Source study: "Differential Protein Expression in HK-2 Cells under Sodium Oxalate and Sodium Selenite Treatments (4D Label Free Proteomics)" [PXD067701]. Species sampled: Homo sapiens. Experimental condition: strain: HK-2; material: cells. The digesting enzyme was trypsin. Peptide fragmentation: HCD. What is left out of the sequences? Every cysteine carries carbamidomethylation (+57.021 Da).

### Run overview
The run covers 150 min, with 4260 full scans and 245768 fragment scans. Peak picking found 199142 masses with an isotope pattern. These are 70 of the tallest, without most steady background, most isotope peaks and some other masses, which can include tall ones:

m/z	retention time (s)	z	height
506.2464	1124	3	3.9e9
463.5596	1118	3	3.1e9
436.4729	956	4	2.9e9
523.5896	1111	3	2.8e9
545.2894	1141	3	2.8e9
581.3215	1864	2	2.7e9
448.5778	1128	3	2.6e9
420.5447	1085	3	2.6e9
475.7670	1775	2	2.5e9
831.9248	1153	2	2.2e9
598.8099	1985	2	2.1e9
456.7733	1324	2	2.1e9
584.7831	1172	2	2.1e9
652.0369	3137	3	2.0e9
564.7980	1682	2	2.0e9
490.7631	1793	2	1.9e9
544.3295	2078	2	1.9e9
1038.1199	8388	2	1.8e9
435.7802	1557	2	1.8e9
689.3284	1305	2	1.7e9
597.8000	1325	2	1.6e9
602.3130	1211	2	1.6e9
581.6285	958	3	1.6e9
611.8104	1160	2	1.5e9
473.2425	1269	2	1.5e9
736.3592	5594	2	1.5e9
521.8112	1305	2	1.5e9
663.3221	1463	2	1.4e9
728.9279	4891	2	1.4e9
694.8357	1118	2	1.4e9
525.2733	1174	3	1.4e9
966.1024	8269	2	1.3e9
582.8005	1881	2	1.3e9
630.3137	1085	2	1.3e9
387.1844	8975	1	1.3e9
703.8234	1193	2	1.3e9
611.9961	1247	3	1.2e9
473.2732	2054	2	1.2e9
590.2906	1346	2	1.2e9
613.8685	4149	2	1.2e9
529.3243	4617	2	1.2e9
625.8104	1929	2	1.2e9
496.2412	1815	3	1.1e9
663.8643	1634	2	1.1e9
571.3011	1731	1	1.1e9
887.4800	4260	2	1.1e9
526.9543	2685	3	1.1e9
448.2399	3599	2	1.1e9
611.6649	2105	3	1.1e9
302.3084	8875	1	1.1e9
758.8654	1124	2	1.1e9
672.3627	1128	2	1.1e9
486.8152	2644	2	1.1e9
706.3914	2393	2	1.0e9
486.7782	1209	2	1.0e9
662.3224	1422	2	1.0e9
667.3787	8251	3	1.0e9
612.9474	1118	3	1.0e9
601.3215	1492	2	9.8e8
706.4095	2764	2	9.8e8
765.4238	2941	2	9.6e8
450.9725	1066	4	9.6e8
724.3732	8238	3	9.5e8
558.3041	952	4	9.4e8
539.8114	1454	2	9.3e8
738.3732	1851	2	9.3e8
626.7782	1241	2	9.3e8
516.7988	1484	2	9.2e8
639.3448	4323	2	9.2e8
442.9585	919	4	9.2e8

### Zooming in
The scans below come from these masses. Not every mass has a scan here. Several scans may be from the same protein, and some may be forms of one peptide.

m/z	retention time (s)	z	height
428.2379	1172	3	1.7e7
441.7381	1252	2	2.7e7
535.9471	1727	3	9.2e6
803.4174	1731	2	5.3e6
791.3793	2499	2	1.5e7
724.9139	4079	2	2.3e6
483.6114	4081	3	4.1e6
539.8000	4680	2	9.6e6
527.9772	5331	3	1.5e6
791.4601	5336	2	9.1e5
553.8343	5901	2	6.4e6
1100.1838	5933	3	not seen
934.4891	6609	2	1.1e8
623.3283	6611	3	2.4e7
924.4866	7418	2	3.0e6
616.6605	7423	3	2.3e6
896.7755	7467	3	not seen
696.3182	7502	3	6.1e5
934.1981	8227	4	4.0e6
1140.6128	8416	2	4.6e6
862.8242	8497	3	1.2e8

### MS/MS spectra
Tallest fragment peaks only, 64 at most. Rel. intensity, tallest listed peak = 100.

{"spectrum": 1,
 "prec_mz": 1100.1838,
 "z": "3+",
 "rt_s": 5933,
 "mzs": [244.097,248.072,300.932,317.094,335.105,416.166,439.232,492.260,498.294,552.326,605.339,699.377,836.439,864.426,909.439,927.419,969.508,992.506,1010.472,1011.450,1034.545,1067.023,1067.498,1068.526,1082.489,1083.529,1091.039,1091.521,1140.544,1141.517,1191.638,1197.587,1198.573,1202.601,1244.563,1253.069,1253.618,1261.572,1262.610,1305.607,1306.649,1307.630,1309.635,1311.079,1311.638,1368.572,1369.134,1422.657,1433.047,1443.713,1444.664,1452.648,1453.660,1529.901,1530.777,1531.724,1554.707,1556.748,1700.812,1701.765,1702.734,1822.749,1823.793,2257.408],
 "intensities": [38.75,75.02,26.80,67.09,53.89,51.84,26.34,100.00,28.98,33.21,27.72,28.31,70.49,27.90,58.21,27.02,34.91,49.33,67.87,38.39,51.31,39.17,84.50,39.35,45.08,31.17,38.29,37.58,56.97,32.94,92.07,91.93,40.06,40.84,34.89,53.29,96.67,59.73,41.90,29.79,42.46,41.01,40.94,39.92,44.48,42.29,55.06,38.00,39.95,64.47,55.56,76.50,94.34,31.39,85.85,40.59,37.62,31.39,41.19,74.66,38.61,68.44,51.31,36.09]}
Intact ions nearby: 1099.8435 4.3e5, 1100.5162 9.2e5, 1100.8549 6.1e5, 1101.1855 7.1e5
Peptide: SCSVEDVQNFLSDCTIHDGAAGVHFIYTR
Estimated confidence: 0.90
Ion assignments:
248.072  b2
317.094  b3-H2O
335.105  b3
416.166  b4-H2O
439.232  y3
699.377  y5
836.439  y6
909.439  y16++
1010.472  y18++
1067.023  y19++
1140.544  y20++
1191.638  y11
1197.587  y21++
1253.069  y22-NH3++
1261.572  b11-H2O
1306.649  y12
1443.713  y13

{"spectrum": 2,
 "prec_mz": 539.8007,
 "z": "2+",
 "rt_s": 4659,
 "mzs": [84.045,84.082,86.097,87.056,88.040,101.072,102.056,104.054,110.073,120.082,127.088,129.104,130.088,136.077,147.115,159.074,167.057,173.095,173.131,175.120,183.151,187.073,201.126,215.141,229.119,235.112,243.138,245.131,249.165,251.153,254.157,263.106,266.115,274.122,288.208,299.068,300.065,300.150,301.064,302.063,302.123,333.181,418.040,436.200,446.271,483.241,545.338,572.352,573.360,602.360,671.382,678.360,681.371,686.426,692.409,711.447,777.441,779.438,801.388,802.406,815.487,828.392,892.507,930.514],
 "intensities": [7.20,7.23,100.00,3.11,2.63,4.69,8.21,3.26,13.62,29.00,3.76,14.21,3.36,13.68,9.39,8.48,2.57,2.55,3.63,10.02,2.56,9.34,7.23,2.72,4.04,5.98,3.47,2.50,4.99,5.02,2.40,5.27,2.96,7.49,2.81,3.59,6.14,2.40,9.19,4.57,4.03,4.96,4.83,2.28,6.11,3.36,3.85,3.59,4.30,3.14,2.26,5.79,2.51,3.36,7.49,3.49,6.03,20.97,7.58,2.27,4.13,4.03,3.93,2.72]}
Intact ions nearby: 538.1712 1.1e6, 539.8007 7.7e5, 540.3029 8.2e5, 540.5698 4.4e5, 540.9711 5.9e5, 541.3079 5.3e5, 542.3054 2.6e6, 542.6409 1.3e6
Peptide: DAISFVLGEK
Estimated confidence: 0.99
Ion assignments:
84.045  Imm-E-H2O
84.082  Imm-K-NH3
86.097  Imm-L/I
88.040  a1
102.056  Imm-E
120.082  Imm-F
129.104  y1-H2O
130.088  y1-NH3
147.115  y1
159.074  a2
173.131  internal IS-CO
187.073  b2
201.126  internal IS
235.112  internal SF
300.150  b3
333.181  y3
446.271  y4
545.338  y5
692.409  y6
779.438  y7
892.507  y8

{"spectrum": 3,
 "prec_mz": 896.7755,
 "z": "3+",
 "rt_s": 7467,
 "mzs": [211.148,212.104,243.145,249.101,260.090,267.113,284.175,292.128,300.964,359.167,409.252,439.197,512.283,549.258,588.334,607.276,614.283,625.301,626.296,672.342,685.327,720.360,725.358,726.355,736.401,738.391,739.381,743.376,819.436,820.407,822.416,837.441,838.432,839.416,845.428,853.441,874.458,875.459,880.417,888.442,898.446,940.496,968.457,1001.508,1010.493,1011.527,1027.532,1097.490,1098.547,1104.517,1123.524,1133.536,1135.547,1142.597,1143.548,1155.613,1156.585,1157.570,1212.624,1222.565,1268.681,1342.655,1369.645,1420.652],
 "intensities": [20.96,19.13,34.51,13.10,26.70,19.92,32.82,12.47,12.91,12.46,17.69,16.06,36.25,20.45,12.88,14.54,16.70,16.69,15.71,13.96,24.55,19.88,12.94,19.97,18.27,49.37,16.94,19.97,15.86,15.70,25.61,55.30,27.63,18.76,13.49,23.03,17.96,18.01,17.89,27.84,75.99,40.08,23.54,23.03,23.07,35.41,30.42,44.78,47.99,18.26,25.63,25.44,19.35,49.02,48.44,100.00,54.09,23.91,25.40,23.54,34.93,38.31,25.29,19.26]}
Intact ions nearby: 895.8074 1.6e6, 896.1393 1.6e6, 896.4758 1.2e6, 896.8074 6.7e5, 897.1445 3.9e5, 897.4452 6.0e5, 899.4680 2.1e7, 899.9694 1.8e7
Peptide: EHTAWLVMEYCLGSASDLLEVHK
Estimated confidence: 0.99
Ion assignments:
249.101  b2-H2O
267.113  b2
284.175  y2
439.197  b4
512.283  y4
549.258  b9++
720.360  b6-H2O
837.441  b7
940.496  y8
968.457  b8
1011.527  y9
1097.490  b9
1155.613  y11
1268.681  y12

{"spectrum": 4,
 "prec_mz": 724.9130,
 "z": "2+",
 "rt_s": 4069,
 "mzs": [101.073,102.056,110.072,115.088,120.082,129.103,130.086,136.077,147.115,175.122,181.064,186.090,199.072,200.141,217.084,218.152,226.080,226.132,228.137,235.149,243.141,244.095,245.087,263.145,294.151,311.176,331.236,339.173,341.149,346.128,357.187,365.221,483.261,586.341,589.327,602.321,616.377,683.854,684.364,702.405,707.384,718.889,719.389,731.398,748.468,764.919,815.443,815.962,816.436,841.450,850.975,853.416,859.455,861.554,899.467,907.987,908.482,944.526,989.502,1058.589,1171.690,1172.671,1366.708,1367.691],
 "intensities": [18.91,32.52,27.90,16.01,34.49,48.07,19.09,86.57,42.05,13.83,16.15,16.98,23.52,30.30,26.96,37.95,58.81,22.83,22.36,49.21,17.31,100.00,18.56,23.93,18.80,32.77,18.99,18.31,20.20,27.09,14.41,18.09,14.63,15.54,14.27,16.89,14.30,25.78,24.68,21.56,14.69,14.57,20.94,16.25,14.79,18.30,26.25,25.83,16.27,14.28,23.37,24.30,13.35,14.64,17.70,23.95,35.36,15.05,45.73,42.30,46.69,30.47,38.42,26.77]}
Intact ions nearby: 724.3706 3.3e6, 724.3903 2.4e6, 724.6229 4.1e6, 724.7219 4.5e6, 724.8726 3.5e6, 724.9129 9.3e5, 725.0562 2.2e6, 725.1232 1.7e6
Peptide: SEEELLVIFNKK
Estimated confidence: 0.90
Ion assignments:
102.056  Imm-E
120.082  Imm-F
129.103  y1-H2O
130.086  y1-NH3
147.115  y1
199.072  b2-H2O
217.084  b2
346.128  b3
748.468  y6
861.554  y7

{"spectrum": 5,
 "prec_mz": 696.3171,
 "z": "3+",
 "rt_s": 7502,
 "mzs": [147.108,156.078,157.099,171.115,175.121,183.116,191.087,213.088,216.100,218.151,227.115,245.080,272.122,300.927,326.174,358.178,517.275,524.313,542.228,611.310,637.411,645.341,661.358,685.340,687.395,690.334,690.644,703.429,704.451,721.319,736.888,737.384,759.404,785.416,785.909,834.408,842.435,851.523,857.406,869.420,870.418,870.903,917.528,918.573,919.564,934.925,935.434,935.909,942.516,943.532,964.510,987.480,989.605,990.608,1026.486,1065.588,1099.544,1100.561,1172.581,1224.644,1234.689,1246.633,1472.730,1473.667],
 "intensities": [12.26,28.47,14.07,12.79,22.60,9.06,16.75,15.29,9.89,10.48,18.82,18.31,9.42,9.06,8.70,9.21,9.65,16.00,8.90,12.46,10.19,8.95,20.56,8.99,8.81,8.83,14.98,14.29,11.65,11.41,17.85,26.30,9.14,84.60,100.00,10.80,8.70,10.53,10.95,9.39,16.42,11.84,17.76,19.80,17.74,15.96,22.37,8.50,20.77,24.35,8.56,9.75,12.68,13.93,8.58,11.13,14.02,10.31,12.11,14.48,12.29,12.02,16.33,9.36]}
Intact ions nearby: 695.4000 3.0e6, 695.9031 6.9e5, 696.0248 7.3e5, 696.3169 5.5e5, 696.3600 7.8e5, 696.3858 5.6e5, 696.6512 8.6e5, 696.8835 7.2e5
Peptide: no peptide assigned

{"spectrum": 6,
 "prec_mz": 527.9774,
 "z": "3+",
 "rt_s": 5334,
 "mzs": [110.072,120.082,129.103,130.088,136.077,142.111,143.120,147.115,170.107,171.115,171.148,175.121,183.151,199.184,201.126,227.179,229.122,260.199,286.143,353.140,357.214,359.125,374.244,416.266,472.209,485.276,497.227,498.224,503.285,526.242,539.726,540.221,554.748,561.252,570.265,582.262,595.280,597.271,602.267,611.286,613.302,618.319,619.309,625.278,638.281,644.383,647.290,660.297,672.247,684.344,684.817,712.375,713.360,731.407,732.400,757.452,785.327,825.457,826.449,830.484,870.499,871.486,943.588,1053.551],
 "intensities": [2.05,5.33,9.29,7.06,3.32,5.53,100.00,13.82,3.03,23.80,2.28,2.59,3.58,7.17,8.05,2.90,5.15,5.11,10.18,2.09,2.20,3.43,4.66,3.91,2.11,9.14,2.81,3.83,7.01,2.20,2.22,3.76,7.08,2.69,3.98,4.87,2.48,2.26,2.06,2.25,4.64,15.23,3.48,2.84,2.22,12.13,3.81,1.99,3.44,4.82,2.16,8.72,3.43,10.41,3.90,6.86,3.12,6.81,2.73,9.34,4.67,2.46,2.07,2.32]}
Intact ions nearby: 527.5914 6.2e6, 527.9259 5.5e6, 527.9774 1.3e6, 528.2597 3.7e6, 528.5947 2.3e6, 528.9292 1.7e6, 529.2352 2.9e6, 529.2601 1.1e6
Peptide: ERPETVLIDLIQR
Estimated confidence: 0.90
Ion assignments:
175.121  y1
416.266  y3
595.280  b5-H2O
613.302  b5
644.383  y5
712.375  b6
757.452  y6
825.457  b7
1053.551  b9

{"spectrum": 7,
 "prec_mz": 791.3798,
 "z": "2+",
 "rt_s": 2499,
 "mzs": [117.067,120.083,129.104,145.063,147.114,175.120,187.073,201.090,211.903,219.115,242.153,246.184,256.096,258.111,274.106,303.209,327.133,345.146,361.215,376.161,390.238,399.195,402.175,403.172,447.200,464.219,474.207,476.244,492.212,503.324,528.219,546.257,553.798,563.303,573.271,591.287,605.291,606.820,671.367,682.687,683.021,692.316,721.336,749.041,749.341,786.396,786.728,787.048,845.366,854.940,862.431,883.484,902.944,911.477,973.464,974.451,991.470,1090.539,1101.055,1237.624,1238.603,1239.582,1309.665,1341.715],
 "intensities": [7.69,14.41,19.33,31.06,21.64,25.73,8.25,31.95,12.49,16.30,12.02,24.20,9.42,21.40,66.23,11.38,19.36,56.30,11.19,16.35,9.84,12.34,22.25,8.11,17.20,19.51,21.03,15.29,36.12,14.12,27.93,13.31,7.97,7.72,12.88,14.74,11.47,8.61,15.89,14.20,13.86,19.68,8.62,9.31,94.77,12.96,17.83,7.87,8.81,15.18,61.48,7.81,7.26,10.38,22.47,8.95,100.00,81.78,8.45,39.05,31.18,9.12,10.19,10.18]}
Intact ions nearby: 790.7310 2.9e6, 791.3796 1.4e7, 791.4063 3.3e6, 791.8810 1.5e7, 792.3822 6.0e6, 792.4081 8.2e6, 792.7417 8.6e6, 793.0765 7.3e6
Peptide: SGEAFVELGSEDDVK
Estimated confidence: 0.99
Ion assignments:
117.067  a2
120.083  Imm-F
129.104  y1-H2O
145.063  b2
147.114  y1
187.073  internal GE
201.090  internal EA
219.115  internal AF
246.184  y2
256.096  b3-H2O
258.111  internal GEA
274.106  b3
327.133  b4-H2O
345.146  b4
361.215  y3
464.219  a5
474.207  b5-H2O
476.244  y4
492.212  b5
573.271  b6-H2O
591.287  b6
605.291  y5
692.316  y6
749.341  y7
862.431  y8
973.464  y9-H2O
974.451  y9-NH3
991.470  y9
1090.539  y10
1237.624  y11

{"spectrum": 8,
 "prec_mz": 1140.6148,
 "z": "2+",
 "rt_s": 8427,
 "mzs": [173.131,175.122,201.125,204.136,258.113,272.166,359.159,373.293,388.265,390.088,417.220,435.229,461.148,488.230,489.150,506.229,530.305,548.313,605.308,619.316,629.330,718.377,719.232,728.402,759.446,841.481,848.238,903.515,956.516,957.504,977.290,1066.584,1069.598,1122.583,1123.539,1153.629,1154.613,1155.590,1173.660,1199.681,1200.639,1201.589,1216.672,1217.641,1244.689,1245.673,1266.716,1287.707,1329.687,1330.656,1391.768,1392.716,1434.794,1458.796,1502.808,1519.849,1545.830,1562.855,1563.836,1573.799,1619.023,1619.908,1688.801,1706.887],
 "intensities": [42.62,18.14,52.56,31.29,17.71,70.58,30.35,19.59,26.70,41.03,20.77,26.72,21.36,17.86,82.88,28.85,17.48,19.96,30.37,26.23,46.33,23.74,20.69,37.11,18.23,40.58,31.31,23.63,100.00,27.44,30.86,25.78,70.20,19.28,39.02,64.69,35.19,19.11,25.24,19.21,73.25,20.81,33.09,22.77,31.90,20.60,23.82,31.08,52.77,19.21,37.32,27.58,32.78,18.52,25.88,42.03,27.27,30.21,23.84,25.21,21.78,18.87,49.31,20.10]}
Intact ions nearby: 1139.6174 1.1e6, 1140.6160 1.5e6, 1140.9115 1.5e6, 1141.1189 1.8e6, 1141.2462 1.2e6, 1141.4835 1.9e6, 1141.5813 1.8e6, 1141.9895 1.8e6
Peptide: ITGEAFVQFASQELAEK[Carbamyl]ALGK
Estimated confidence: 0.30
Other possibilities: ITGEAFVQFASQELAEKALGK[Carbamyl] - 0.05; another sequence or form - 0.65
Ion assignments (top candidate):
204.136  y2
272.166  b3
388.265  y4
619.316  b6
718.377  b7
759.446  y7
1216.672  y11
1287.707  y12
1434.794  y13
1545.830  y14-NH3
1562.855  y14

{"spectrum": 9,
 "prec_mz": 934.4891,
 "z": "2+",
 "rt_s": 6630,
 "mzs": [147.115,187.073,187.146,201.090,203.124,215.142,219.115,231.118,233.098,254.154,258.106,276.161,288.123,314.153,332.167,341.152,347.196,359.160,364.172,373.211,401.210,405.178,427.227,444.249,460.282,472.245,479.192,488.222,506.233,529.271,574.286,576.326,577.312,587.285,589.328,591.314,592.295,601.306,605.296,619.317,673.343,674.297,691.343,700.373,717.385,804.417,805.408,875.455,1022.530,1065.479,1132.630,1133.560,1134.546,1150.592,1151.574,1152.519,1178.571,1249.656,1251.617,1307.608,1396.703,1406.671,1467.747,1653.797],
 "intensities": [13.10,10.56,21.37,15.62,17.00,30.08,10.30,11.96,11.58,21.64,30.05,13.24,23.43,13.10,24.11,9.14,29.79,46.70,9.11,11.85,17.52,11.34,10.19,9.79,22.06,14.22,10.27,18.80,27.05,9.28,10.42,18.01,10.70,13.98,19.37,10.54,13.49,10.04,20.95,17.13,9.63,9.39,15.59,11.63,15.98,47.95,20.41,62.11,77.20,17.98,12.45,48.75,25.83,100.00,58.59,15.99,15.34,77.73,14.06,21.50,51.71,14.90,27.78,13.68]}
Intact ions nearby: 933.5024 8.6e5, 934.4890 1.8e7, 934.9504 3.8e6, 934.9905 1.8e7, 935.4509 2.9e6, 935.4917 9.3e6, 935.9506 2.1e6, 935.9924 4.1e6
Peptide: ITGEAFVQFASQELAEK
Estimated confidence: 0.99
Ion assignments:
147.115  y1
187.073  internal GE
187.146  a2
201.090  internal EA
215.142  b2
219.115  internal AF
254.154  b3-H2O
276.161  y2
288.123  internal TGE
347.196  y3
359.160  internal TGEA
373.211  a4
401.210  b4
405.178  internal GEAF
444.249  a5
460.282  y4
472.245  b5
589.328  y5
601.306  b6-H2O
619.317  b6
700.373  b7-H2O
717.385  y6
804.417  y7
875.455  y8
1022.530  y9
1133.560  b11-H2O
1134.546  b11-NH3
1150.592  y10
1151.574  b11
1249.656  y11
1396.703  y12
1467.747  y13
Likely co-fragmented peptide: MVTMVEIDQMVIDGCK, 2+, precursor 934.95. Ions: b2 231.118, b3 332.167, y3 364.172, y9 1065.479, y10 1178.571, y11 1307.608

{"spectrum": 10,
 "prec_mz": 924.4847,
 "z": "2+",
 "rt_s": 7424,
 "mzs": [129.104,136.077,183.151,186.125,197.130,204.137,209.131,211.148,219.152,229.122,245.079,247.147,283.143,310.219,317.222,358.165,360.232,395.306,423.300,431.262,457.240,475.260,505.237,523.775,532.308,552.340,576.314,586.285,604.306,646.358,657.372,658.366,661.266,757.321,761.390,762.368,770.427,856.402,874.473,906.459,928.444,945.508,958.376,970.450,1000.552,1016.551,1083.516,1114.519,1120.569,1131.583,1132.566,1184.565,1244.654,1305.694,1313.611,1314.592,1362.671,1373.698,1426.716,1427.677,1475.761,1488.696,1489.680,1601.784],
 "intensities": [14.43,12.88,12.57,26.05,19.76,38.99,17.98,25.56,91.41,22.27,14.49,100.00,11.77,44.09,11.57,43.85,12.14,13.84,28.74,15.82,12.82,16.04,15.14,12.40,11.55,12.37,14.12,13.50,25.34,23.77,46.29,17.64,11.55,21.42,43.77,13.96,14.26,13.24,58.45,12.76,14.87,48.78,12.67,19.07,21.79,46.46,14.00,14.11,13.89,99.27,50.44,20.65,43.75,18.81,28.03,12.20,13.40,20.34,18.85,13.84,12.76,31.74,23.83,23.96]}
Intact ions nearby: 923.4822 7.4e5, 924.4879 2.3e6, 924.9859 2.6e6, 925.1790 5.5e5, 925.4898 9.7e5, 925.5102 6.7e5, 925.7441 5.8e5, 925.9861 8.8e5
Peptide: FVLDEIDAALDNTNIGK
Estimated confidence: 0.99
Ion assignments:
129.104  y1-H2O
186.125  y2-H2O
204.137  y2
219.152  a2
229.122  internal LD
245.079  internal DE
247.147  b2
317.222  y3
358.165  internal LDE
360.232  b3
431.262  y4
457.240  b4-H2O
475.260  b4
532.308  y5
586.285  b5-H2O
604.306  b5
646.358  y6
761.390  y7
874.473  y8
945.508  y9
1016.551  y10
1131.583  y11
1244.654  y12
1373.698  y13

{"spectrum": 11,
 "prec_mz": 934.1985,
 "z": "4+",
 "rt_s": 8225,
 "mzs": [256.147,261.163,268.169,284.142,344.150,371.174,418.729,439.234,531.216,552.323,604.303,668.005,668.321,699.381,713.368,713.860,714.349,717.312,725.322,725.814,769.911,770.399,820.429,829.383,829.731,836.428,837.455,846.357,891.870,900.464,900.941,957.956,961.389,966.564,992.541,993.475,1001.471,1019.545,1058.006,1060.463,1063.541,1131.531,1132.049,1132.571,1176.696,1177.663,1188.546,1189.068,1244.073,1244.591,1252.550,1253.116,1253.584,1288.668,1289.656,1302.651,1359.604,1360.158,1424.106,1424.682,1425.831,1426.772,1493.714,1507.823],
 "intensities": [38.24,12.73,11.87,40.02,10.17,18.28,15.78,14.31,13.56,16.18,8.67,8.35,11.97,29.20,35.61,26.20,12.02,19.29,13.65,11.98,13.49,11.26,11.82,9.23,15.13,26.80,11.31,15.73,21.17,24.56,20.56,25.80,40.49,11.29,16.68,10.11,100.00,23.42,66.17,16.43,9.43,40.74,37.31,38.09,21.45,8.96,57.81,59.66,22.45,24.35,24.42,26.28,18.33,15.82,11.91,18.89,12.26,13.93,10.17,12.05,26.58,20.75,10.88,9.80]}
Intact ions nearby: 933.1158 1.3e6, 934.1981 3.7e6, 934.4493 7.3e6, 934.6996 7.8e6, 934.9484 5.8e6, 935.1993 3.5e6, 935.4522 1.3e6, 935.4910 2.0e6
Peptide: GLPWSCSVEDVQNFLSDCTIHD[Dehydrated]GAAGVHFIYTR
Estimated confidence: 0.35
Other possibilities: another sequence or form - 0.65
Ion assignments:
268.169  b3
344.150  internal VED
371.174  internal PWS
418.729  y6++
439.234  y3
552.323  y4
699.381  y5
713.368  y13++
717.312  internal PWSCSV
769.911  y14++
820.429  y15++
836.428  y6
957.956  y17++
992.541  y8
1001.471  y18++
1058.006  y19++
1131.531  y20++
1188.546  y21++
1244.073  y22-NH3++
1288.668  y12

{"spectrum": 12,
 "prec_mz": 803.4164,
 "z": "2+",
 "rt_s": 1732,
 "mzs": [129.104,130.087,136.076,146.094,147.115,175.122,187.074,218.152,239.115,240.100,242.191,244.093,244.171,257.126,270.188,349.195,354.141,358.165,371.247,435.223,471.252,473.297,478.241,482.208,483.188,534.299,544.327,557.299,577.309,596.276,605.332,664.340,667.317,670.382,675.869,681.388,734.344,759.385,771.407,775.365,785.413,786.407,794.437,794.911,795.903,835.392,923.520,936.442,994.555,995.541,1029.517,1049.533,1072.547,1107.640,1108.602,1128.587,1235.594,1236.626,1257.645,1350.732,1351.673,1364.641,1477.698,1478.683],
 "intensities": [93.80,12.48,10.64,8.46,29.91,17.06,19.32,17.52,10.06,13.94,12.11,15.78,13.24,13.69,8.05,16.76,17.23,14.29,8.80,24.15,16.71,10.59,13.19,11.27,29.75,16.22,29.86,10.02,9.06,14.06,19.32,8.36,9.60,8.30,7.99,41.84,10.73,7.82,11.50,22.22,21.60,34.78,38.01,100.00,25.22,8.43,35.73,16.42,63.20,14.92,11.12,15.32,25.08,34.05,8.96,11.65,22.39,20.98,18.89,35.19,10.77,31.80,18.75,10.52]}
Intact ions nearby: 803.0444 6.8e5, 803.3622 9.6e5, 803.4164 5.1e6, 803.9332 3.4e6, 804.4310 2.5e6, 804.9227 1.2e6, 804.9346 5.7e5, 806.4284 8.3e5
Peptide: KLEGELTEEVEMAK
Estimated confidence: 0.99
Ion assignments:
129.104  y1-H2O
130.087  y1-NH3
147.115  y1
218.152  y2
242.191  b2
349.195  y3
358.165  internal EEV
478.241  y4
557.299  b5
577.309  y5
670.382  b6
794.911  precursor-NH3++
835.392  y7
936.442  y8
1029.517  b9
1049.533  y9
1128.587  b10
1235.594  y11
1257.645  b11
1364.641  y12
1477.698  y13

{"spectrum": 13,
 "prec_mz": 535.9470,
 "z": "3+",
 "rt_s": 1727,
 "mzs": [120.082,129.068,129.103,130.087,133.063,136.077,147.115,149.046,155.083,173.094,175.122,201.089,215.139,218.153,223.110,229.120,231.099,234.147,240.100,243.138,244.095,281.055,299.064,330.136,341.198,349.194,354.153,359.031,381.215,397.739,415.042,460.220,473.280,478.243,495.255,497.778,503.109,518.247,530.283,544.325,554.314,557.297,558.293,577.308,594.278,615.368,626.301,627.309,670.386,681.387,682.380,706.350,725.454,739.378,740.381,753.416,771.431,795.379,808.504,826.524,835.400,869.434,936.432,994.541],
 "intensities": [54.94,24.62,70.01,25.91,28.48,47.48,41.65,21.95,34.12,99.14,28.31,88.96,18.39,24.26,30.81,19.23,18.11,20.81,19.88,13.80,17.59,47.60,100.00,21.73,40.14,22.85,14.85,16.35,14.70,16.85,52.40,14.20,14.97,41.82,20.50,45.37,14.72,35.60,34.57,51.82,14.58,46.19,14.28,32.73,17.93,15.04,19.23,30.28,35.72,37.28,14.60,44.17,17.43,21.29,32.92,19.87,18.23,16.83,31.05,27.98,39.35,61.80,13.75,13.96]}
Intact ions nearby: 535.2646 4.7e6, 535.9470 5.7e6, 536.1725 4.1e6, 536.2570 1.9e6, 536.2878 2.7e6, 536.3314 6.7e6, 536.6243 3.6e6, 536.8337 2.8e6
Same neutral mass as scan 12, in a different charge state and at about the same time. Shared peaks include that scan's b6, y1, y2, y3, y4, y5, y7 and y8.
Peptide: KLEGELTEEVEMAK
Estimated confidence: 0.99
Ion assignments:
129.103  y1-H2O
130.087  y1-NH3
147.115  y1
218.153  y2
349.194  y3
460.220  y4-H2O
478.243  y4
557.297  b5
577.308  y5
670.386  b6
706.350  y6
739.378  y13++
753.416  b7-H2O
771.431  b7
835.400  y7
936.432  y8

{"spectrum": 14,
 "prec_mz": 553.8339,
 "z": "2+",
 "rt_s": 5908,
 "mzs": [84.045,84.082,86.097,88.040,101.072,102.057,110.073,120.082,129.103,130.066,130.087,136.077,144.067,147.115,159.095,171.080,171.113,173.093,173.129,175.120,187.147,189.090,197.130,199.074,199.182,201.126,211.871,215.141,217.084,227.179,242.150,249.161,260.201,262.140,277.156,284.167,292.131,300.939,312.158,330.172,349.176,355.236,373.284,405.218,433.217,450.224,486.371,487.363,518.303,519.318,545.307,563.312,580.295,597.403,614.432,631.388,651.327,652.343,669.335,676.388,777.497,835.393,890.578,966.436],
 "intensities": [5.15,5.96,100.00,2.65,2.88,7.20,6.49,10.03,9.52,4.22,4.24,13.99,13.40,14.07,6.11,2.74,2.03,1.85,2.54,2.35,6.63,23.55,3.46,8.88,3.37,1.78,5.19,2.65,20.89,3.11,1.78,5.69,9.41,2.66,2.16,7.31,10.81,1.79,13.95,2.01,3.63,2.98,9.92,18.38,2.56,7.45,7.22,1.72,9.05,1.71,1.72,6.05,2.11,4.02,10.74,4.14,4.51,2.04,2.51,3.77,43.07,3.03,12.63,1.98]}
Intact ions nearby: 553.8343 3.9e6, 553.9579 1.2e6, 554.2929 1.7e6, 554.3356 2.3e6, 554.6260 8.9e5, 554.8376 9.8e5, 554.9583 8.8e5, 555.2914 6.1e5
Peptide: DTIYQILLK
Estimated confidence: 0.99
Ion assignments:
84.045  Imm-Q-NH3
84.082  Imm-K-NH3
86.097  Imm-L/I
88.040  a1
101.072  Imm-Q
129.103  y1-H2O
130.087  y1-NH3
136.077  Imm-Y
147.115  y1
187.147  internal TI-CO
189.090  a2
197.130  internal TI-H2O
199.074  b2-H2O
199.182  internal IL-CO
215.141  internal TI
217.084  b2
227.179  internal IL
249.161  internal IY-CO
260.201  y2
277.156  internal IY
292.131  internal YQ
312.158  b3-H2O
330.172  b3
355.236  internal QIL
373.284  y3
405.218  internal IYQ
486.371  y4
518.303  internal IYQI
597.403  y5-NH3
614.432  y5
777.497  y6
890.578  y7

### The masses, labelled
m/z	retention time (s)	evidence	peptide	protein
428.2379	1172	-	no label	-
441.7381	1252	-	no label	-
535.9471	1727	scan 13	KLEGELTEEVEMAK	SMC1A
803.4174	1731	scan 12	KLEGELTEEVEMAK	SMC1A
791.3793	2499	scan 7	SGEAFVELGSEDDVK	HNRNPF
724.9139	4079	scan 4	SEEELLVIFNKK	LYAR
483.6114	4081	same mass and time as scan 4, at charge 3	SEEELLVIFNKK	LYAR
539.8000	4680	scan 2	DAISFVLGEK	SMC1A
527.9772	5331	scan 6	ERPETVLIDLIQR	TAOK1
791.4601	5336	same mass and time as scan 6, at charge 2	ERPETVLIDLIQR	TAOK1
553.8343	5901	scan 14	DTIYQILLK	TRIM25
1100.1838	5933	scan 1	SCSVEDVQNFLSDCTIHDGAAGVHFIYTR	HNRNPF
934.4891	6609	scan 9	ITGEAFVQFASQELAEK	HNRNPF
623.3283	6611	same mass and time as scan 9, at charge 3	ITGEAFVQFASQELAEK	HNRNPF
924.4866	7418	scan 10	FVLDEIDAALDNTNIGK	SMC1A
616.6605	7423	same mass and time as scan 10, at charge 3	FVLDEIDAALDNTNIGK	SMC1A
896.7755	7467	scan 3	EHTAWLVMEYCLGSASDLLEVHK	TAOK1 (or a close relative)
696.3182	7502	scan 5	no label	-
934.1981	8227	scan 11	GLPWSCSVEDVQNFLSDCTIHD[Dehydrated]GAAGVHFIYTR (only a guess)	HNRNPF, if the peptide is right
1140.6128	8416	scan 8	ITGEAFVQFASQELAEK[Carbamyl]ALGK (only a guess)	HNRNPF, if the peptide is right
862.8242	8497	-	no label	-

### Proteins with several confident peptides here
- Scans 1, 7 and 9: 3 peptides of Heterogeneous nuclear ribonucleoprotein F (HNRNPF, P52597). These scans cover residues 21-49, 54-68 and 151-167 of its 415 residues. Scans 8 and 11 may belong here too.
- Scans 2, 10, 12 and 13: 3 peptides of Structural maintenance of chromosomes protein 1A (SMC1A, Q14683). These scans cover residues 43-52, 454-467 and 1153-1169 of its 1233 residues.
- Scans 3 and 6: 2 peptides of Serine/threonine-protein kinase TAO1 (TAOK1, Q7L7X3). These scans cover residues 98-120 and 284-296 of its 1001 residues. 1 of the peptides could also come from a close relative.